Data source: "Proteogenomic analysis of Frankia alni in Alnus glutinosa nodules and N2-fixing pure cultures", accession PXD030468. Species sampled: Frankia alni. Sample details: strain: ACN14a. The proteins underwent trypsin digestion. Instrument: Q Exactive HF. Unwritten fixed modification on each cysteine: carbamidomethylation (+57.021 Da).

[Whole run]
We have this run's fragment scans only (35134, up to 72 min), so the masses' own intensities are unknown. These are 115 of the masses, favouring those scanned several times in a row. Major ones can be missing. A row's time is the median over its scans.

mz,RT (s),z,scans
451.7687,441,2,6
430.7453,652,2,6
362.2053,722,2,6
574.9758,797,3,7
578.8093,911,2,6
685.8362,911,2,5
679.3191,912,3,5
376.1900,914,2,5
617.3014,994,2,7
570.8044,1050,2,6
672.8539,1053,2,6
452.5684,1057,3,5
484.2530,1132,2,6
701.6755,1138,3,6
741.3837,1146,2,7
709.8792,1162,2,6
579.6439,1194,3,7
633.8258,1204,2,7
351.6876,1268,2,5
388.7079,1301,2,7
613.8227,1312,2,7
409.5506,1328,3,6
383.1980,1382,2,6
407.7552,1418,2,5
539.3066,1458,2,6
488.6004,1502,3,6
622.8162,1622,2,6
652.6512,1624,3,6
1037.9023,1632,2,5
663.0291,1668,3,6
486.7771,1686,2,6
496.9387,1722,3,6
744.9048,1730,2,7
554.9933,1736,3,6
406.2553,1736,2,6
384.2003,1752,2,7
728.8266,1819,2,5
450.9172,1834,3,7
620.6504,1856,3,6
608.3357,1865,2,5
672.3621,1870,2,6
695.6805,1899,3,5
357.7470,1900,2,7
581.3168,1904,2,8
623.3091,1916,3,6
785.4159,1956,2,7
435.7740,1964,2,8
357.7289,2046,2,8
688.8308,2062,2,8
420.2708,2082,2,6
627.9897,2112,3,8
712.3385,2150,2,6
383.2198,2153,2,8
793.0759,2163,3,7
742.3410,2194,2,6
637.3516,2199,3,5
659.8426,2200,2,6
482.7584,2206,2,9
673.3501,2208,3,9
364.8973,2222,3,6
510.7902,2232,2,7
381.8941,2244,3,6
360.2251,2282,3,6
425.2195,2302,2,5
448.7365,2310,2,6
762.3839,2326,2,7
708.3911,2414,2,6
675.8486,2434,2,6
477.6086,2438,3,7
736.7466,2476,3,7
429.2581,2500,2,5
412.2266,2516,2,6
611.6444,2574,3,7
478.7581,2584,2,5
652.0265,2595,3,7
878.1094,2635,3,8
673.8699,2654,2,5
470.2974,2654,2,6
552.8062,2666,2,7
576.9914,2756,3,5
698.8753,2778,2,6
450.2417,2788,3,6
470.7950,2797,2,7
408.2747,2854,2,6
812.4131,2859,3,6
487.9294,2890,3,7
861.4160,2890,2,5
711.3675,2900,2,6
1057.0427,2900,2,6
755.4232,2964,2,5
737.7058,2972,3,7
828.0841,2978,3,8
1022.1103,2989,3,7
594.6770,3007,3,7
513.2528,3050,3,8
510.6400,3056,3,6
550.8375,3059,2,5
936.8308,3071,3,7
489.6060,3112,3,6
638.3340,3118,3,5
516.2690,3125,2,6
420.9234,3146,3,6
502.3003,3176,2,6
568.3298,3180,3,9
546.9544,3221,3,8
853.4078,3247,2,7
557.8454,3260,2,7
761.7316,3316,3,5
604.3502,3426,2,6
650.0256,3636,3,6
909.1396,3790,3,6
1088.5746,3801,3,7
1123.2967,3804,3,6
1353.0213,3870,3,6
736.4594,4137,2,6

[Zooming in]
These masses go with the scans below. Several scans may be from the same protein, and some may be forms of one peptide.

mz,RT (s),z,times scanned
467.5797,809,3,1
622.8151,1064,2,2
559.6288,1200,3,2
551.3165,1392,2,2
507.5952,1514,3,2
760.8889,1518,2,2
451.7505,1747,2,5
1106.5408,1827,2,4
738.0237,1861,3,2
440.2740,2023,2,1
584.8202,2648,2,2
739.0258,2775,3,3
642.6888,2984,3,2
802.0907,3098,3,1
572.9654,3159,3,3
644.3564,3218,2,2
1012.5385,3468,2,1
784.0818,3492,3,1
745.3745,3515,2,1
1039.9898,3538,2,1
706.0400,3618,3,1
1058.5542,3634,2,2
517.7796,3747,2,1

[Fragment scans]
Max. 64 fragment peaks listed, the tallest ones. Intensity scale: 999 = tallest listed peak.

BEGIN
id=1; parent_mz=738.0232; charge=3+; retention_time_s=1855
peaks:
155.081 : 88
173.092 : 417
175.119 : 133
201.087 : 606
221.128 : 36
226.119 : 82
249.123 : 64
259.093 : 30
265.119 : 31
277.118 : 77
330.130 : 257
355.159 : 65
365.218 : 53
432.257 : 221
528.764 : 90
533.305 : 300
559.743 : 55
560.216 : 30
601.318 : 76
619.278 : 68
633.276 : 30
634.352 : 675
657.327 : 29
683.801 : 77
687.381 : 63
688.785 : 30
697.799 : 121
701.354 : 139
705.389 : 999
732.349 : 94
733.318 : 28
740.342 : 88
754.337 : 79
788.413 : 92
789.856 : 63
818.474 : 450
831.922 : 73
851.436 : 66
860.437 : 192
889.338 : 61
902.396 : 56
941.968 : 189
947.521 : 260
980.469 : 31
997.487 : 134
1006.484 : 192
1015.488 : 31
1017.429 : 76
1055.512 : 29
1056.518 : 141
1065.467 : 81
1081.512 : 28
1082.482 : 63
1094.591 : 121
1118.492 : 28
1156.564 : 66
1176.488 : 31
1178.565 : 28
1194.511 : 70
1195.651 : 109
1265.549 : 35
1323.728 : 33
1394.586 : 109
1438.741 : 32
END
Matched peaks:
y1: 175.12
y4: 432.26
y5: 533.31
y6: 634.35
y7: 705.39
y8: 818.47
y9: 947.52
y10: 1094.59
y12: 1323.73
y13: 1438.74
y14++: 788.41
y15++: 831.92
y16++: 860.44
y17++: 941.97
y18++: 1006.48
b2: 201.09
b3: 330.13
b8: 889.34
b9: 1017.43
b10++: 559.74
b11: 1265.55
b11++: 633.28
b12: 1394.59
b12++: 697.80
b13++: 754.34
b14++: 789.86
y7-H2O: 687.38
y16-H2O++: 851.44
y18-H2O++: 997.49
b12-H2O++: 688.79
a2: 173.09
precursor-NH3+++: 732.35
int TF-CO: 221.13
int TF: 249.12
int EE: 259.09
int FE: 277.12
Candidates, best first: {"AEEYGSHDKTFEIATTGTVR": "99%"}

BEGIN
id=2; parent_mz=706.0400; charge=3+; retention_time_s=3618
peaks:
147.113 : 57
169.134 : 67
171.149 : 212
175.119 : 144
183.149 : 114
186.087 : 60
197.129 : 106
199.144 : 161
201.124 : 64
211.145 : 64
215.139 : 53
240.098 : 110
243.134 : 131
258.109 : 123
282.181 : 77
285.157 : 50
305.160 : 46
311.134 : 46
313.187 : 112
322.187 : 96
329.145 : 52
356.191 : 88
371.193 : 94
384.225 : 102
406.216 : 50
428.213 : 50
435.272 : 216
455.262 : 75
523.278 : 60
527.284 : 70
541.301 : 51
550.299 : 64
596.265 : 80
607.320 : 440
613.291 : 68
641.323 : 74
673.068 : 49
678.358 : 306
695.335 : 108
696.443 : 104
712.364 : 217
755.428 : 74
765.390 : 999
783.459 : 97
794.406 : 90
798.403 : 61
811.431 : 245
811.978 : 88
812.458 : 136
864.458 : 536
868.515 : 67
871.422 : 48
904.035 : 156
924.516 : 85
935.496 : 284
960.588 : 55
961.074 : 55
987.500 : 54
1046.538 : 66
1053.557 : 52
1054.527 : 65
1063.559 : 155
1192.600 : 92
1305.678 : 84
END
Matched peaks:
y1: 175.12
y2: 322.19
y3: 435.27
y4: 550.30
y5: 607.32
y6: 678.36
y7: 765.39
y8: 864.46
y9: 935.50
y10: 1063.56
y11: 1192.60
y12: 1305.68
b2: 199.14
b3: 313.19
b4: 384.23
b5: 455.26
b7: 641.32
b8: 712.36
b9: 811.43
b10: 924.52
b11: 1053.56
y2-NH3: 305.16
y10-H2O++: 523.28
b8-NH3: 695.34
b9-NH3: 794.41
a2: 171.15
int NA: 186.09
int LE-CO: 215.14
int EQ-H2O: 240.10
int LE: 243.13
int EQ: 258.11
int VNA: 285.16
int EQA-H2O: 311.13
int EQA: 329.15
int VNAA: 356.19
int LEQ: 371.19
int EQAV: 428.21
Candidates, best first: {"VVNAAGEAVLEQAVSAGDIFR": "99%"}

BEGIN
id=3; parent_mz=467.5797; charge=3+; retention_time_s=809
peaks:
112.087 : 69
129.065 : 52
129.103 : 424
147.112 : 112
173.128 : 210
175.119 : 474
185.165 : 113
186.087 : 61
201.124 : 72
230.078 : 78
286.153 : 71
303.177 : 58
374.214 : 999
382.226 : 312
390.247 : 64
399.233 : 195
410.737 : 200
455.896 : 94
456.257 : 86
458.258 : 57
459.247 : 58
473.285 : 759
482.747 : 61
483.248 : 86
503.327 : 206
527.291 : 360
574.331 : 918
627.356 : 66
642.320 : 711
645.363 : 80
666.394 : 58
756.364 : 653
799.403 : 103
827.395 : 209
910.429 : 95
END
Matched peaks:
y1: 175.12
y2: 303.18
y3: 374.21
y4: 473.29
y5: 574.33
y6: 645.36
b3: 399.23
b4: 456.26
b5: 527.29
b6: 642.32
b7: 756.36
b8: 827.40
y2-NH3: 286.15
y6-H2O: 627.36
b9-H2O: 910.43
a8: 799.40
int GA: 129.07
int TV-CO: 173.13
int NA: 186.09
int TV: 201.12
int DN: 230.08
imm R-NH3: 112.09
Candidates, best first: {"RIEGADNATVAQR": "99%"}

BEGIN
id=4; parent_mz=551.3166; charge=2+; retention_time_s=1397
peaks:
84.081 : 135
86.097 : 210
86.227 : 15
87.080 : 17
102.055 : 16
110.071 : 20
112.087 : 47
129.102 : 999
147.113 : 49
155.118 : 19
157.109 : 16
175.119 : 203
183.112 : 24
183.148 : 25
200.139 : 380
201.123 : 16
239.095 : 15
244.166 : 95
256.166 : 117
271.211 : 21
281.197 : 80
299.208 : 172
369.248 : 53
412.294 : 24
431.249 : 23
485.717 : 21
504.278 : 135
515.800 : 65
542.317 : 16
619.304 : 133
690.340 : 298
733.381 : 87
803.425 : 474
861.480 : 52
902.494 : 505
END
Matched peaks:
y1: 175.12
y4: 504.28
y5: 619.30
y6: 690.34
y7: 803.43
y8: 902.49
y9++: 515.80
b2: 200.14
b3: 299.21
b4: 412.29
y1-H2O: 157.11
b2-NH3: 183.11
b3-H2O: 281.20
a3: 271.21
precursor-H2O++: 542.32
imm K-NH3: 84.08
imm L/I: 86.10
imm R-NH3: 112.09
Candidates, best first: {"AKVLADTLDR": "99%"}

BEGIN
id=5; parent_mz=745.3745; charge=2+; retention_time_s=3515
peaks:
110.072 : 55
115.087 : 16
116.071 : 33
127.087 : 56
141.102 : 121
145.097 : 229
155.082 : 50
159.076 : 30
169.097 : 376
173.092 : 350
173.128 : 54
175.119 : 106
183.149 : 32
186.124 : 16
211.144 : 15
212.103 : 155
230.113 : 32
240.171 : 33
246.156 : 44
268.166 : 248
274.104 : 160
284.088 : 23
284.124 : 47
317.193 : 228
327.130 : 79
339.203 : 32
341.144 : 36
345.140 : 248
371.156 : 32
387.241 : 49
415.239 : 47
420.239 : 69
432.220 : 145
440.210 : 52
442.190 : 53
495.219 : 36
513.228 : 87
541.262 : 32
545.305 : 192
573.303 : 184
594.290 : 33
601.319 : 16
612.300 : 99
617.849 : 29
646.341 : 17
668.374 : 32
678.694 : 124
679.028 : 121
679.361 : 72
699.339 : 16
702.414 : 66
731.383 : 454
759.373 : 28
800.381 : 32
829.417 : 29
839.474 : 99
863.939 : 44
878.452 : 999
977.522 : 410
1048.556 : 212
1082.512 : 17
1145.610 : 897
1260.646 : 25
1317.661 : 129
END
Matched peaks:
y1: 175.12
y2: 246.16
y3: 317.19
y4: 432.22
y5: 545.31
y6: 731.38
y7: 878.45
y8: 977.52
y9: 1048.56
y10: 1145.61
y10++: 573.30
y11: 1260.65
y12: 1317.66
b2: 173.09
b3: 230.11
b4: 345.14
b5: 442.19
b6: 513.23
b7: 612.30
b8: 759.37
b2-H2O: 155.08
b3-H2O: 212.10
b4-H2O: 327.13
b6-H2O: 495.22
b7-H2O: 594.29
a2: 145.10
int PA-CO: 141.10
int TG: 159.08
int PA: 169.10
int PAV: 268.17
int TGD: 274.10
int DPA: 284.12
int GDPA: 341.14
int TGDP: 371.16
Candidates, best first: {"ATGDPAVFWLDAAR": "99%"}

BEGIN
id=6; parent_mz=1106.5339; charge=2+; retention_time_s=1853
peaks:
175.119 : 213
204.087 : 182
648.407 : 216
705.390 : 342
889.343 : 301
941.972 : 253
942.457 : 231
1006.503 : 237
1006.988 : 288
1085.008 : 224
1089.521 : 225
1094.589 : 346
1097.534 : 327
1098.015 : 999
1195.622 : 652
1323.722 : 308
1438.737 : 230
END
Same neutral mass as scan 1, at another charge and at about the same time. Shared peaks include that scan's b8, y1, y7, y10, y12, y13, y17++ and y18++.
Matched peaks:
y1: 175.12
y7: 705.39
y10: 1094.59
y11: 1195.62
y12: 1323.72
y13: 1438.74
y17++: 941.97
y18++: 1006.50
b8: 889.34
precursor-H2O++: 1097.53
precursor-NH3++: 1098.02
Candidates, best first: {"AEEYGSHDKTFEIATTGTVR": "90%"}

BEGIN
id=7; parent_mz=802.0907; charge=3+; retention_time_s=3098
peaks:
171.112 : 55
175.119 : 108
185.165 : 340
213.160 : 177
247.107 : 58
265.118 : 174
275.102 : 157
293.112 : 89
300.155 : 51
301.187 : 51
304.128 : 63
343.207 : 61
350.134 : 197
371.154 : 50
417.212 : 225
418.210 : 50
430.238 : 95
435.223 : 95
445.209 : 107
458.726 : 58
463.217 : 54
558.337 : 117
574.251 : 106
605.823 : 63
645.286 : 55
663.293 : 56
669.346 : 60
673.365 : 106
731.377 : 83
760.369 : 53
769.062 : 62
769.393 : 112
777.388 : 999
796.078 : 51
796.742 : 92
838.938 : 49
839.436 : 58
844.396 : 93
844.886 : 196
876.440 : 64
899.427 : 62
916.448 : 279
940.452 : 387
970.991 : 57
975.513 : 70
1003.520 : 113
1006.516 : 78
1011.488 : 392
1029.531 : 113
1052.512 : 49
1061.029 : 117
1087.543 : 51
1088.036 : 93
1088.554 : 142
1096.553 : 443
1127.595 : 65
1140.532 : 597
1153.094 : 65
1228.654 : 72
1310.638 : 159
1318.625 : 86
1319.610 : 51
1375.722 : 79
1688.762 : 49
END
Matched peaks:
y1: 175.12
y3: 343.21
y4: 430.24
y5: 558.34
y6: 673.37
y8: 916.45
y8++: 458.73
y9: 1029.53
y15++: 838.94
y18++: 1003.52
y19++: 1061.03
y20++: 1096.55
y21++: 1153.09
y21+++: 769.06
b2: 213.16
b11: 1127.60
b12: 1228.65
b13: 1375.72
y8-NH3: 899.43
y19-NH3++: 1052.51
y20-H2O++: 1087.54
y20-NH3++: 1088.04
b12-H2O++: 605.82
a2: 185.17
precursor-H2O+++: 796.08
int LAD: 300.16
y21+++ M+1: 769.39
y15++ M+1: 839.44
Candidates, best first: {"VLADTLDRATATFLNEDKSPAR": "99%"}

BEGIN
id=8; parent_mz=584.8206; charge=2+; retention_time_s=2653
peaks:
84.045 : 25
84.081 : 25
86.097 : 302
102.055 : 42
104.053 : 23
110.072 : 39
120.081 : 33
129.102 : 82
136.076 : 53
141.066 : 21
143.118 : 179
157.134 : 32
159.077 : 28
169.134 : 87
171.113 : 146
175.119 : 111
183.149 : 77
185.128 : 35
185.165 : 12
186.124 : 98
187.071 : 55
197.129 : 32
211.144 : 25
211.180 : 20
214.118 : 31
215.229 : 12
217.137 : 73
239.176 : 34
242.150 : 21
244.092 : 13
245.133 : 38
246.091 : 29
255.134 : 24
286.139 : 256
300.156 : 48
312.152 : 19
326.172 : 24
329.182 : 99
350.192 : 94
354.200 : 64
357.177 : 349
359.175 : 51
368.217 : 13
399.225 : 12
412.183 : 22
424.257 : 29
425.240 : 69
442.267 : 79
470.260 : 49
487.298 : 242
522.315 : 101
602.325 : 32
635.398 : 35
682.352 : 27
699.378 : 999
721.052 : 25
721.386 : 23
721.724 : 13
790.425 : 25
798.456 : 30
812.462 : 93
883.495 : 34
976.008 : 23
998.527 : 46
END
Matched peaks:
y1: 175.12
y5: 487.30
y6: 602.33
y7: 699.38
y7++: 350.19
y8: 812.46
y9: 883.50
y10: 998.53
b2: 171.11
b3: 286.14
b4: 357.18
b5: 470.26
a2: 143.12
a4: 329.18
a5: 442.27
int AL-CO: 157.13
int DA-CO: 159.08
int LP-CO: 183.15
int AL: 185.13
int DA: 187.07
int LP: 211.14
int DGA: 244.09
int LDA: 300.16
int LPD: 326.17
int PDGAA: 412.18
imm L/I: 86.10
Candidates, best first: {"GLDALPDGAAIR": "99%"}

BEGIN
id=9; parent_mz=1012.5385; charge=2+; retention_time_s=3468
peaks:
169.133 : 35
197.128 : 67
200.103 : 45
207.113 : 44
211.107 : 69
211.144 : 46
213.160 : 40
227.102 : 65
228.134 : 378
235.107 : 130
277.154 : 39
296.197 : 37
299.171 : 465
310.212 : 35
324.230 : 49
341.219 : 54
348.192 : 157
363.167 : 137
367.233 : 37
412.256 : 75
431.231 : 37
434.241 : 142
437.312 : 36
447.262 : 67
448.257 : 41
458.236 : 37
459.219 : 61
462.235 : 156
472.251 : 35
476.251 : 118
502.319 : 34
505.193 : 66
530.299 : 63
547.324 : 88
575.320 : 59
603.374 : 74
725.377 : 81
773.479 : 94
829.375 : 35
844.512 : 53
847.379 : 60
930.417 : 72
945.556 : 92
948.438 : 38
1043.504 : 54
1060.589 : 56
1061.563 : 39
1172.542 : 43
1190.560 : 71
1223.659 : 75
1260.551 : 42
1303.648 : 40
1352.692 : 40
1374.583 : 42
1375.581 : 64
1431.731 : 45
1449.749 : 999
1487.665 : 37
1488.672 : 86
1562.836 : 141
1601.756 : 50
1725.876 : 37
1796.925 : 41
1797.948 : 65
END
Matched peaks:
y4: 502.32
y5: 603.37
y7: 773.48
y8: 844.51
y9: 945.56
y10: 1060.59
y11: 1223.66
y12: 1352.69
y13: 1449.75
y13++: 725.38
y14: 1562.84
y15: 1725.88
y16: 1796.93
b2: 228.13
b3: 299.17
b4: 462.24
b5: 575.32
y13-H2O: 1431.73
b2-NH3: 211.11
a4: 434.24
a5: 547.32
int QA: 200.10
int AY-CO: 207.11
int LP: 211.14
int PE: 227.10
int AY: 235.11
int YL: 277.15
int AYL: 348.19
int QAY: 363.17
int QAYL: 476.25
int PEYD: 505.19
Candidates, best first: {"VQAYLPEYDTAGLTIEIK": "90%"}

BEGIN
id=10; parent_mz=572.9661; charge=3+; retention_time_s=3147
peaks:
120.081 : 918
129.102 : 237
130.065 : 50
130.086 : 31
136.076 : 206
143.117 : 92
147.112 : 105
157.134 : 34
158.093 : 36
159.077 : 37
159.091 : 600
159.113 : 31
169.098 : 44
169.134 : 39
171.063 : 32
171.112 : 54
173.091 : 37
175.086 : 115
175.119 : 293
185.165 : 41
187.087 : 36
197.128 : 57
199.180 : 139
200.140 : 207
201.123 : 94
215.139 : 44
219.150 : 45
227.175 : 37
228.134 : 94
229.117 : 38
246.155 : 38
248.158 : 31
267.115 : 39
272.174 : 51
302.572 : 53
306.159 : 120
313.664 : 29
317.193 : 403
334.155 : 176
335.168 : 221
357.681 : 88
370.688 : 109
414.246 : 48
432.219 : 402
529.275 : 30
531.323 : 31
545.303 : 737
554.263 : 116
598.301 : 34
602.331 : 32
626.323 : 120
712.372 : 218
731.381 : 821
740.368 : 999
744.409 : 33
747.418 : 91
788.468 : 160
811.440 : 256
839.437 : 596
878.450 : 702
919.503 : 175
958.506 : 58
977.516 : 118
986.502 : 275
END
Against scan 5, the neutral mass is about 227.14 Da heavier. Shared peaks include scan 5's y1, y2, y3, y4, y5, y6, y7 and y8. Moved by the same mass: that scan's b6 to 740.37 (b8 here), b7 to 839.44 (b9 here), b8 to 986.50 (b10 here).
Matched peaks:
y1: 175.12
y2: 246.16
y3: 317.19
y4: 432.22
y5: 545.30
y6: 731.38
y7: 878.45
y8: 977.52
b7++: 335.17
b8: 740.37
b8++: 370.69
b9: 839.44
b10: 986.50
y1-NH3: 158.09
y6-NH3++: 357.68
b6-H2O: 554.26
a8: 712.37
a9: 811.44
a10: 958.51
int AV-CO: 143.12
int TG: 159.08
int PA: 169.10
int AV: 171.11
int AT: 173.09
int LD-CO: 201.12
int LD: 229.12
int FW-CO: 306.16
int FW: 334.16
imm F: 120.08
imm W: 159.09
Candidates, best first: {"ARATGDPAVFWLDAAR": "99%"}

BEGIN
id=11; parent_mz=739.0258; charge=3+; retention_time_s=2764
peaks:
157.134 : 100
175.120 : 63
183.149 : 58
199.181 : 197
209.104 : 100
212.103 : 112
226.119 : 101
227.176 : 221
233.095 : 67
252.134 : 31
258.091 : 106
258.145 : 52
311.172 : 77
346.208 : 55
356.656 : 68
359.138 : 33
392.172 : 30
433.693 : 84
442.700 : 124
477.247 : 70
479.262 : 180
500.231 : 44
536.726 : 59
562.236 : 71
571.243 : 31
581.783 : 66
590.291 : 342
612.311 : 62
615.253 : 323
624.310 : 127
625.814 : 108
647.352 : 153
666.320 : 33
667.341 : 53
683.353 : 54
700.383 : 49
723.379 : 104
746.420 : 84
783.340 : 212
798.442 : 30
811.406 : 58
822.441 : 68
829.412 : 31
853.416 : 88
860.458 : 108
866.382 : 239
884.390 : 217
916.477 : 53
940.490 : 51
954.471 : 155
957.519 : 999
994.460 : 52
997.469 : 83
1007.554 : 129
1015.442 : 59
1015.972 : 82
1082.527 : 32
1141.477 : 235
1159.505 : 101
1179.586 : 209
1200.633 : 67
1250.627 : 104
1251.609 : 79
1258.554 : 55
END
Matched peaks:
y3: 346.21
y4: 477.25
y6: 647.35
y7: 746.42
y8: 860.46
y9: 957.52
y9++: 479.26
y12: 1200.63
b2: 209.10
b5: 500.23
b6: 615.25
b7++: 356.66
b8: 783.34
b8++: 392.17
b9: 884.39
b9++: 442.70
b10: 1015.44
b11++: 536.73
b12: 1159.51
b13: 1258.55
y2-NH3: 258.15
y9-NH3: 940.49
b9-H2O: 866.38
b9-H2O++: 433.69
b12-H2O: 1141.48
b12-H2O++: 571.24
int PN: 212.10
int TM: 233.10
int VPN: 311.17
Candidates, best first: {"AHGAYDPATMGSVPNVGLMAQK": "99%"}

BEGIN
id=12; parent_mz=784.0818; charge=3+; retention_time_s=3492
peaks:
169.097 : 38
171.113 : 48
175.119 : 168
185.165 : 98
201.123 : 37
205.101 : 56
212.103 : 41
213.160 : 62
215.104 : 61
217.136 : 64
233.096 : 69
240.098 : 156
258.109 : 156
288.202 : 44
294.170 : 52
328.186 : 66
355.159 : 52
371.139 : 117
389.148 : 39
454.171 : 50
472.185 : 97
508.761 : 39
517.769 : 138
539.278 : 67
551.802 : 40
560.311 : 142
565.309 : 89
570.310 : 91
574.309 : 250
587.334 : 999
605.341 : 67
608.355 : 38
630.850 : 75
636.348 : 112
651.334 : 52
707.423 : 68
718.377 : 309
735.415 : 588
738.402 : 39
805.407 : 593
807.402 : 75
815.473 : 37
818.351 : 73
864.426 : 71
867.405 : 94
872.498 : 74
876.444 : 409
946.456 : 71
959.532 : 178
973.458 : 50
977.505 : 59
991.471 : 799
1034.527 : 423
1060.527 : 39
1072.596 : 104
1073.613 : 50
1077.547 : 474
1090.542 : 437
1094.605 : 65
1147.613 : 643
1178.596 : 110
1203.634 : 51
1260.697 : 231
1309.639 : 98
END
Matched peaks:
y1: 175.12
y2: 288.20
y5: 587.33
y5++: 294.17
y6: 718.38
y7: 805.41
y8: 876.44
y9: 991.47
y10: 1090.54
y11: 1203.63
b2: 171.11
b6: 636.35
b7: 735.42
b10: 1034.53
b10++: 517.77
b11: 1147.61
b11++: 574.31
b12: 1260.70
b12++: 630.85
y5-NH3: 570.31
y9-H2O: 973.46
b10-H2O++: 508.76
b11-H2O++: 565.31
a6: 608.36
a7: 707.42
int PA: 169.10
int IV-CO: 185.17
int IV: 213.16
int VD: 215.10
int IVD: 328.19
Candidates, best first: {"GITNLHVPSDIIVDASMPAMIR": "99%"}

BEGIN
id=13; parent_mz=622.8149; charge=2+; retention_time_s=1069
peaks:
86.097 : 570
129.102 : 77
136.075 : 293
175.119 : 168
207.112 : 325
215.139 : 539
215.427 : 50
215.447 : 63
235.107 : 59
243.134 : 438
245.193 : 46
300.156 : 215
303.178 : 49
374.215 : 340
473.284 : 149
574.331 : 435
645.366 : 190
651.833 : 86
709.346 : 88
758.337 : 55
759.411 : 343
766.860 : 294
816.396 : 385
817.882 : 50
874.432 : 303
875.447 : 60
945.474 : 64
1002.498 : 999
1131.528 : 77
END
Against scan 3, the neutral mass is about 156.10 Da lighter. The peaks in common include that scan's y1, y2, y3, y4, y5 and y6. Moved by the same mass: scan 3's b3 to 243.13 (b2 here), b4 to 300.16 (b3 here).
Matched peaks:
y1: 175.12
y2: 303.18
y3: 374.22
y4: 473.28
y5: 574.33
y6: 645.37
y7: 759.41
y8: 874.43
y9: 945.47
y10: 1002.50
b2: 243.13
b3: 300.16
a2: 215.14
imm L/I: 86.10
Candidates, best first: {"IEGADNATVAQR": "99%"}

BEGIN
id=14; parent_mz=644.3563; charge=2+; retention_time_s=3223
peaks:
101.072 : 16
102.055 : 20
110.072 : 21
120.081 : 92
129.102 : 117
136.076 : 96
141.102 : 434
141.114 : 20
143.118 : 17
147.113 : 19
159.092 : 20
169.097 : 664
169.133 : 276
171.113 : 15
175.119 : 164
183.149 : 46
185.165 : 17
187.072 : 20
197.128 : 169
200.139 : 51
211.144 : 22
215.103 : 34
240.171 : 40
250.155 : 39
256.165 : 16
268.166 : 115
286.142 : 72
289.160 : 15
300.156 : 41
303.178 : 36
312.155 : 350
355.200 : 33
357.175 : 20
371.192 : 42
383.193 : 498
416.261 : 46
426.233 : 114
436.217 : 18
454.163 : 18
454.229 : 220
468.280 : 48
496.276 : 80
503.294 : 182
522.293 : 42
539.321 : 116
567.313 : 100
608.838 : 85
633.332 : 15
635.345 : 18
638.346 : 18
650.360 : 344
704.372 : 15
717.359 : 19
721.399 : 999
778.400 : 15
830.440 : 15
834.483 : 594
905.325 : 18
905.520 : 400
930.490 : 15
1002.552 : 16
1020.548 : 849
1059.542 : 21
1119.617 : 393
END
Matched peaks:
y1: 175.12
y2: 303.18
y3: 416.26
y4: 503.29
y5: 650.36
y6: 721.40
y7: 834.48
y8: 905.52
y9: 1020.55
y10: 1119.62
y11++: 608.84
b2: 169.10
b3: 268.17
b4: 383.19
b5: 454.23
b6: 567.31
b7: 638.35
y5-NH3: 633.33
y6-NH3: 704.37
b3-H2O: 250.16
b5-H2O: 436.22
a2: 141.10
a3: 240.17
a4: 355.20
a5: 426.23
a6: 539.32
precursor-H2O++: 635.35
int PV-CO: 169.13
int DA: 187.07
int PV: 197.13
int VD: 215.10
int AIA: 256.17
int VDA: 286.14
int DAI: 300.16
int PVD: 312.16
int DAIA: 371.19
int PVDAI: 496.28
imm Q: 101.07
imm F: 120.08
Candidates, best first: {"APVDAIAFSLQR": "99%"}

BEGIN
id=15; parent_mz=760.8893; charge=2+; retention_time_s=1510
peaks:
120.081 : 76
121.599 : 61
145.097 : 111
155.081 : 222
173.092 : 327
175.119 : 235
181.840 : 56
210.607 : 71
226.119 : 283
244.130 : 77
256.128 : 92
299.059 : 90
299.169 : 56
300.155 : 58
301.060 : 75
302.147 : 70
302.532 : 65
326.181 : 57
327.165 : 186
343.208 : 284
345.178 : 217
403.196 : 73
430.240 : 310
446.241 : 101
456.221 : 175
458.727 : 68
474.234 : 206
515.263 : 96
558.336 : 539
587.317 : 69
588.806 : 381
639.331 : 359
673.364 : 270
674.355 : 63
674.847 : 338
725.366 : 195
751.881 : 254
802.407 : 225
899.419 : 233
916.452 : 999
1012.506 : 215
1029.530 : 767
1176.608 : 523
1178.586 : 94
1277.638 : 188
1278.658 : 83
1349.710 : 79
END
Against scan 7, the neutral mass is about 883.49 Da lighter. Recurring here: scan 7's y1, y3, y4, y5, y6, y8, y8++ and y9.
Matched peaks:
y1: 175.12
y3: 343.21
y4: 430.24
y5: 558.34
y6: 673.36
y7: 802.41
y8: 916.45
y8++: 458.73
y9: 1029.53
y9++: 515.26
y10: 1176.61
y10++: 588.81
y11: 1277.64
y11++: 639.33
y12++: 674.85
y13++: 725.37
b2: 173.09
b3: 244.13
b4: 345.18
b11: 1178.59
y3-NH3: 326.18
y8-NH3: 899.42
y9-NH3: 1012.51
b2-H2O: 155.08
b3-H2O: 226.12
b4-H2O: 327.17
b5-H2O: 474.23
b6-H2O: 587.32
a2: 145.10
precursor-H2O++: 751.88
int SPA: 256.13
imm F: 120.08
Candidates, best first: {"ATATFLNEDKSPAR": "99%"}

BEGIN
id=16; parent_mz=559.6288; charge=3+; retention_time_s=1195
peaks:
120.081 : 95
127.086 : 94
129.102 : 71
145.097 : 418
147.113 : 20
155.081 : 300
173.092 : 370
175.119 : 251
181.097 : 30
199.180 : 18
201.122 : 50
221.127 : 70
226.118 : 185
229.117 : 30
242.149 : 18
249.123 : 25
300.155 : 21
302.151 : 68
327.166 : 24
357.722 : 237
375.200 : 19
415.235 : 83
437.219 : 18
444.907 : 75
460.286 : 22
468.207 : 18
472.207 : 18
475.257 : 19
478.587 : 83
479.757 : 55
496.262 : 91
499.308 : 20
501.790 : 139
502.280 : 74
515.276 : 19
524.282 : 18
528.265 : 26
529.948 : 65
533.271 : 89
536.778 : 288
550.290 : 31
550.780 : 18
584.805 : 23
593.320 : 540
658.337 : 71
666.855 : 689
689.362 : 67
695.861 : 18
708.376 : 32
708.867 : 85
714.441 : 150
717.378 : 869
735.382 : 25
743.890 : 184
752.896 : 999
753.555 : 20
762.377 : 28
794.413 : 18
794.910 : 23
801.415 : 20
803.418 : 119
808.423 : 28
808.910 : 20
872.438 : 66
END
Relative to scan 15, the neutral mass is about 156.10 Da heavier. Shared peaks include that scan's b2 and y1. Moved by the same mass, divided by the ion's charge: that scan's y3 to 499.31 (y4 here), y5 to 714.44 (y6 here), y8++ to 536.78 (y9++ here), y9++ to 593.32 (y10++ here), y10++ to 666.86 (y11++ here).
Matched peaks:
y1: 175.12
y4: 499.31
y6: 714.44
y6++: 357.72
y7++: 415.24
y8++: 479.76
y9++: 536.78
y10++: 593.32
y11++: 666.86
y12++: 717.38
y12+++: 478.59
y13++: 752.90
y14++: 803.42
b2: 173.09
y9-NH3++: 528.27
y10-NH3++: 584.81
y11-NH3++: 658.34
y12-H2O++: 708.38
y12-NH3++: 708.87
y13-H2O++: 743.89
y14-H2O++: 794.41
y14-NH3++: 794.91
b2-H2O: 155.08
b3-H2O: 226.12
b4-H2O: 327.17
a2: 145.10
int TF-CO: 221.13
int TF: 249.12
int FLN: 375.20
int LNED: 472.21
imm F: 120.08
Candidates, best first: {"ATATFLNEDKSPARR": "99%"}

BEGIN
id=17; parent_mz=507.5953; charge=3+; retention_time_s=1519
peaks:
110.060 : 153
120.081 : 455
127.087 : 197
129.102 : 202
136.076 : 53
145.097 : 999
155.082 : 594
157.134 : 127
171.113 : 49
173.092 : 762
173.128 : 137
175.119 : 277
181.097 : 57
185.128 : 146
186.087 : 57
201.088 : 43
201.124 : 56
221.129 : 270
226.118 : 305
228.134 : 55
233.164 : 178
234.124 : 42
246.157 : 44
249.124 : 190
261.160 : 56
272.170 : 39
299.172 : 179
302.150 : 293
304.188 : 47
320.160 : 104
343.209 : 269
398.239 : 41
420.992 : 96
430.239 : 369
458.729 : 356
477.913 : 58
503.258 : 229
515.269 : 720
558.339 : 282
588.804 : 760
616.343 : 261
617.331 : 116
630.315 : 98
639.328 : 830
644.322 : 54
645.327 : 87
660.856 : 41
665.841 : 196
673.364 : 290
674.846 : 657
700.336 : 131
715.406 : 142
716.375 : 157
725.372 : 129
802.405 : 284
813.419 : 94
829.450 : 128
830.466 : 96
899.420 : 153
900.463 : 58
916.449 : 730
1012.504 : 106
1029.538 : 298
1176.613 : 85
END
Same neutral mass as scan 15, in a different charge state and at about the same time. Shared peaks include scan 15's y8++, y9, y9++, y10, y10++, y11++, y12++ and y13++.
Matched peaks:
y1: 175.12
y2: 246.16
y3: 343.21
y4: 430.24
y5: 558.34
y6: 673.36
y7: 802.41
y8: 916.45
y8++: 458.73
y9: 1029.54
y9++: 515.27
y10: 1176.61
y10++: 588.80
y11++: 639.33
y12++: 674.85
y13++: 725.37
b2: 173.09
y8-NH3: 899.42
y9-NH3: 1012.50
y12-H2O++: 665.84
b2-H2O: 155.08
b3-H2O: 226.12
a2: 145.10
int TF-CO: 221.13
int LN: 228.13
int FL-CO: 233.16
int TF: 249.12
int FL: 261.16
int ATF-H2O: 302.15
int ATF: 320.16
imm F: 120.08
Candidates, best first: {"ATATFLNEDKSPAR": "99%"}

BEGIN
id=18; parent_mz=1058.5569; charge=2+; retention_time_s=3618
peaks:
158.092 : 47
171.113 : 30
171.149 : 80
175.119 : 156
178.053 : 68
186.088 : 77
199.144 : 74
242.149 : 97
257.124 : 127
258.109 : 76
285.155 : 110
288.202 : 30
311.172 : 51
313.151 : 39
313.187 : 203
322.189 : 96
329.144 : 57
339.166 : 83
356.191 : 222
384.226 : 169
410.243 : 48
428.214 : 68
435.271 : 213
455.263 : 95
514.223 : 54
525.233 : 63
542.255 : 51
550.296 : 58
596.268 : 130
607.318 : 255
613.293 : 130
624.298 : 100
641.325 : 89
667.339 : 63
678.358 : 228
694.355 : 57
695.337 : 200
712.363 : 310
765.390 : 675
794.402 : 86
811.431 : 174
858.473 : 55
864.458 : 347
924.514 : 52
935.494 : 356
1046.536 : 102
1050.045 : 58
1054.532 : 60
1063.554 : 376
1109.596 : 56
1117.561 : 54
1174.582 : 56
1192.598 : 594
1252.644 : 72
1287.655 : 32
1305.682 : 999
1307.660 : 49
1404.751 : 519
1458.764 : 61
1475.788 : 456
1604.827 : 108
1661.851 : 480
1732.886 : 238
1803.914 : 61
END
Same neutral mass as scan 2, at another charge and at about the same time. Recurring here: that scan's y5, y6, y7, y8, y9, y10, y11 and y12.
Matched peaks:
y1: 175.12
y2: 322.19
y3: 435.27
y4: 550.30
y5: 607.32
y6: 678.36
y7: 765.39
y8: 864.46
y9: 935.49
y10: 1063.55
y11: 1192.60
y12: 1305.68
y13: 1404.75
y14: 1475.79
y15: 1604.83
y16: 1661.85
y17: 1732.89
y18: 1803.91
b2: 199.14
b3: 313.19
b4: 384.23
b5: 455.26
b7: 641.33
b8: 712.36
b9: 811.43
b10: 924.51
b13: 1252.64
y1-NH3: 158.09
y10-NH3: 1046.54
y11-H2O: 1174.58
y14-NH3: 1458.76
b7-NH3: 624.30
b8-H2O: 694.36
b8-NH3: 695.34
b9-NH3: 794.40
a2: 171.15
precursor-NH3++: 1050.05
int AV: 171.11
int NA: 186.09
int NAA: 257.12
int EQ: 258.11
int VNA: 285.16
int EQA: 329.14
int VNAA: 356.19
int EQAV: 428.21
Candidates, best first: {"VVNAAGEAVLEQAVSAGDIFR": "99%"}

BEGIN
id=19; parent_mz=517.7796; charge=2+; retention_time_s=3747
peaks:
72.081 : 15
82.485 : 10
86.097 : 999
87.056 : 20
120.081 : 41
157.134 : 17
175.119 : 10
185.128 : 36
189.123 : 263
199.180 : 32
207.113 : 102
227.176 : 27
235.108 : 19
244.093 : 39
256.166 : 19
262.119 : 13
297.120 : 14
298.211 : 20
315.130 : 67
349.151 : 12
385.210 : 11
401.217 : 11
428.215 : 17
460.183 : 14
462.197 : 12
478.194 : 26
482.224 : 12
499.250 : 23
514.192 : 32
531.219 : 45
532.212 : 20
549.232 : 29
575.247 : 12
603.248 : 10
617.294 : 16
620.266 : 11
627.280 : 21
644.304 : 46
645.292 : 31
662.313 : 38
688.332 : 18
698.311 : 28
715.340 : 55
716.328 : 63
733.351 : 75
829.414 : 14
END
Matched peaks:
y2: 189.12
b2: 235.11
b3: 349.15
b4: 478.19
b5: 549.23
b6: 662.31
b7: 733.35
b4-H2O: 460.18
b5-H2O: 531.22
b6-H2O: 644.30
b6-NH3: 645.29
b7-H2O: 715.34
b7-NH3: 716.33
b8-NH3: 829.41
a2: 207.11
int AL-CO: 157.13
int AL: 185.13
int LL-CO: 199.18
int LL: 227.18
int NE: 244.09
int ALA: 256.17
int FN: 262.12
int NEA-H2O: 297.12
int LAL: 298.21
int NEA: 315.13
int EALA: 385.21
int NEAL: 428.22
int FNEA: 462.20
imm L/I: 86.10
imm N: 87.06
imm F: 120.08
Candidates, best first: {"SFNEALALLG": "99%"}

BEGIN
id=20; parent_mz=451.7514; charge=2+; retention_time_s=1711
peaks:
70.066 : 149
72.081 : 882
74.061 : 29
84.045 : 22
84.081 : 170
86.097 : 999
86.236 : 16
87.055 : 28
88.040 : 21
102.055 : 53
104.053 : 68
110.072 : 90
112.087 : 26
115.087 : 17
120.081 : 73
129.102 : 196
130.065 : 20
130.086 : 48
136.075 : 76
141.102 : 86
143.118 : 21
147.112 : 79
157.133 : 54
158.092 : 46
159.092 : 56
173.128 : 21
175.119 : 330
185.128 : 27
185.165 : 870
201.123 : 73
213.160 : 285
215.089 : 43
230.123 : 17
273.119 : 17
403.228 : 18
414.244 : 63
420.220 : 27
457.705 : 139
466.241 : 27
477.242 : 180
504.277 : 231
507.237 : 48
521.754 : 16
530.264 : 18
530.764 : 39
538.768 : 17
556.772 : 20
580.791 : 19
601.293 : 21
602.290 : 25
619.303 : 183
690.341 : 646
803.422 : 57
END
Against scan 4, the neutral mass is about 199.13 Da lighter. Recurring here: scan 4's y1, y4, y5, y6 and y7. Shifted by that mass: that scan's b4 to 213.16 (b2 here).
Matched peaks:
y1: 175.12
y3: 403.23
y4: 504.28
y5: 619.30
y6: 690.34
y7: 803.42
b2: 213.16
y1-NH3: 158.09
y2-NH3: 273.12
y5-H2O: 601.29
a2: 185.17
int LA-CO: 157.13
int LA: 185.13
imm V: 72.08
imm T: 74.06
imm L/I: 86.10
imm D: 88.04
imm R-NH3: 112.09
Candidates, best first: {"VLADTLDR": "99%"}

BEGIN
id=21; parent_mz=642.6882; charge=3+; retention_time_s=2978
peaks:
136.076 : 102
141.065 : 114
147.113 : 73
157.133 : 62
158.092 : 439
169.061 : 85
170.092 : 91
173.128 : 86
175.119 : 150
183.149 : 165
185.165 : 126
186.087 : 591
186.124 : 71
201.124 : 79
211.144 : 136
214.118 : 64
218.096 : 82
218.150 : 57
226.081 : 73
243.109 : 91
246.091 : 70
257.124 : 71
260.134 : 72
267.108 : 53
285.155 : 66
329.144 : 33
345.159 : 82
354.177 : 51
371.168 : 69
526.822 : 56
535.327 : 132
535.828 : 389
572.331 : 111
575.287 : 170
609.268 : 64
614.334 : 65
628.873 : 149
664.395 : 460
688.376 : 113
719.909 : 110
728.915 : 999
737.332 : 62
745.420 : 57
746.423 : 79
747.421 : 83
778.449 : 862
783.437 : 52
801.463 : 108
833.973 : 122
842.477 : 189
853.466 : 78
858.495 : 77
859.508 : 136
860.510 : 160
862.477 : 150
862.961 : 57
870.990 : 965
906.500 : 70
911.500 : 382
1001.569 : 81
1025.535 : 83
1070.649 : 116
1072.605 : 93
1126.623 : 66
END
Matched peaks:
y1: 175.12
y10++: 572.33
y11++: 628.87
y12++: 664.40
y13++: 728.92
y14++: 778.45
y15++: 842.48
y16++: 870.99
y17++: 906.50
b2: 186.09
b3: 243.11
b4: 371.17
y5-NH3: 614.33
y10-NH3: 1126.62
y13-H2O++: 719.91
y15-NH3++: 833.97
y16-NH3++: 862.48
b2-NH3: 169.06
b3-NH3: 226.08
a2: 158.09
int IS-CO: 173.13
int VN-CO: 186.12
int IS: 201.12
int VN: 214.12
int AGQ: 257.12
int GQV: 285.16
Candidates, best first: {"NAGQVEALTANLISVNRR": "99%"}

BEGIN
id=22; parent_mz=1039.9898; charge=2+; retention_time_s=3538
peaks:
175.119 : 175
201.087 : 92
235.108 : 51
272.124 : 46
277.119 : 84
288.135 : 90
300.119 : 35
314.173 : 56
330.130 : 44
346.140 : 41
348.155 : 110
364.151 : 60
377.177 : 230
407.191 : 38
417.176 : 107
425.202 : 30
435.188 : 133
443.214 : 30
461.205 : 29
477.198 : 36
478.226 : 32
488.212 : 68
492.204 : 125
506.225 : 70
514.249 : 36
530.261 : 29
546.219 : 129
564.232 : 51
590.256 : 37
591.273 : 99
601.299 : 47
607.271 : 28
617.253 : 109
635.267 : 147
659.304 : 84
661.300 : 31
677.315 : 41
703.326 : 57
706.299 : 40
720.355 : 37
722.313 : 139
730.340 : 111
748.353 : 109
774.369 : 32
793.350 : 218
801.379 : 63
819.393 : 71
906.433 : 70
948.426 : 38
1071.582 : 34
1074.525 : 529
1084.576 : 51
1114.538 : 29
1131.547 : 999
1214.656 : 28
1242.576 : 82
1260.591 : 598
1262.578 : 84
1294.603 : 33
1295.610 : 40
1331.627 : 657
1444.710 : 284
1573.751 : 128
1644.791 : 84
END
Matched peaks:
y1: 175.12
y3: 377.18
y4: 492.20
y5: 591.27
y6: 722.31
y7: 793.35
y8: 906.43
y10: 1074.53
y11: 1131.55
y12: 1260.59
y13: 1331.63
y14: 1444.71
y15: 1573.75
y16: 1644.79
b4: 435.19
b5: 506.23
b6: 635.27
b7: 748.35
b8: 819.39
b9: 948.43
y12-H2O: 1242.58
b3-H2O: 288.14
b4-H2O: 417.18
b5-H2O: 488.21
b6-H2O: 617.25
b7-H2O: 730.34
b8-H2O: 801.38
a4: 407.19
a6: 607.27
a7: 720.36
int EA: 201.09
int SF: 235.11
int FE: 277.12
int AEL: 314.17
int EAE: 330.13
int MVD: 346.14
int FEA: 348.16
int SFE: 364.15
int EAEL: 443.21
int FEAE: 477.20
Candidates, best first: {"ASFEAELAEGPALAMVDSDR": "99%"}

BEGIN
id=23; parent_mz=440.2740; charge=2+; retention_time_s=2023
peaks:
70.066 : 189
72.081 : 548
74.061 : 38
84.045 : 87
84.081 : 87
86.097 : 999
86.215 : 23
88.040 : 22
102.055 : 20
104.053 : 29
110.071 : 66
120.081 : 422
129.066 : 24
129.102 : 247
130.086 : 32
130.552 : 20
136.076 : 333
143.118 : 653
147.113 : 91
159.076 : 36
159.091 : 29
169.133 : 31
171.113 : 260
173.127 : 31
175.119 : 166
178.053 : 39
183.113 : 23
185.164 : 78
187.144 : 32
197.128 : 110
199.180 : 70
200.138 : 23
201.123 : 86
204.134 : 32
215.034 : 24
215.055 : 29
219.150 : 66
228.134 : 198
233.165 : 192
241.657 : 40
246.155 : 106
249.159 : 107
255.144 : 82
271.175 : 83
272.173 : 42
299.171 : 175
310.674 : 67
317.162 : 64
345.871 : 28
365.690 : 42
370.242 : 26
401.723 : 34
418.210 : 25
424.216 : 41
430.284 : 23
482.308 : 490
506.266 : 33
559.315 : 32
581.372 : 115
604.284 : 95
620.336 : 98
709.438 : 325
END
Matched peaks:
y1: 175.12
y2: 272.17
y4: 482.31
y4++: 241.66
y5: 581.37
y7: 709.44
b2: 171.11
b3: 228.13
b4: 299.17
y2-NH3: 255.14
a2: 143.12
a3: 200.14
a4: 271.18
int GA: 129.07
int VP-CO: 169.13
int VP: 197.13
imm P: 70.07
imm V: 72.08
imm L/I: 86.10
Candidates, best first: {"AVGAVPLPR": "98%"}

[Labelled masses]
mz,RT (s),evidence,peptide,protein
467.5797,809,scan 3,RIEGADNATVAQR,Oxidoreductase (Q0RFD3)
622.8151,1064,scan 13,IEGADNATVAQR,Oxidoreductase (Q0RFD3)
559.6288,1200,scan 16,ATATFLNEDKSPARR,icd
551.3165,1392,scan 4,AKVLADTLDR,icd
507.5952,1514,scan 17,ATATFLNEDKSPAR,icd
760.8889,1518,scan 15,ATATFLNEDKSPAR,icd
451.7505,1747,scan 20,VLADTLDR,icd
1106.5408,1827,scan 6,AEEYGSHDKTFEIATTGTVR,icd
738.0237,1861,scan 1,AEEYGSHDKTFEIATTGTVR,icd
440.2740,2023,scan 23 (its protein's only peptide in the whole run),AVGAVPLPR,LuxR-family transcriptional regulator (Q0RG50) (rests on one peptide)
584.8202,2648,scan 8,GLDALPDGAAIR,icd
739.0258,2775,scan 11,AHGAYDPATMGSVPNVGLMAQK,icd
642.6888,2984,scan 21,NAGQVEALTANLISVNRR,Oxidoreductase (Q0RFD3)
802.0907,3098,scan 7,VLADTLDRATATFLNEDKSPAR,icd
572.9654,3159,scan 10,ARATGDPAVFWLDAAR,icd
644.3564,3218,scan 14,APVDAIAFSLQR,icd
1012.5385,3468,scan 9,VQAYLPEYDTAGLTIEIK,icd
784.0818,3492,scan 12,GITNLHVPSDIIVDASMPAMIR,icd
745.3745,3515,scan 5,ATGDPAVFWLDAAR,icd
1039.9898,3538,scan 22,ASFEAELAEGPALAMVDSDR,icd
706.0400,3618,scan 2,VVNAAGEAVLEQAVSAGDIFR,icd
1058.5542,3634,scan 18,VVNAAGEAVLEQAVSAGDIFR,icd
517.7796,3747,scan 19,SFNEALALLG,icd

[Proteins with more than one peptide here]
- Scans 1, 2, 4, 5, 6, 7, 8, 9, 10, 11, 12, 14, 15, 16, 17, 18, 19, 20 and 22: 16 peptides of Isocitrate dehydrogenase [NADP] (icd, Q0RKL6). These scans cover residues 303-356, 393-455, 475-490, 500-529, 624-648 and 730-739 of its 739 residues.
- Scans 3, 13 and 21: 3 peptides of Oxidoreductase (FRAAL5173, Q0RFD3). These scans cover residues 63-75 and 198-215 of its 227 residues.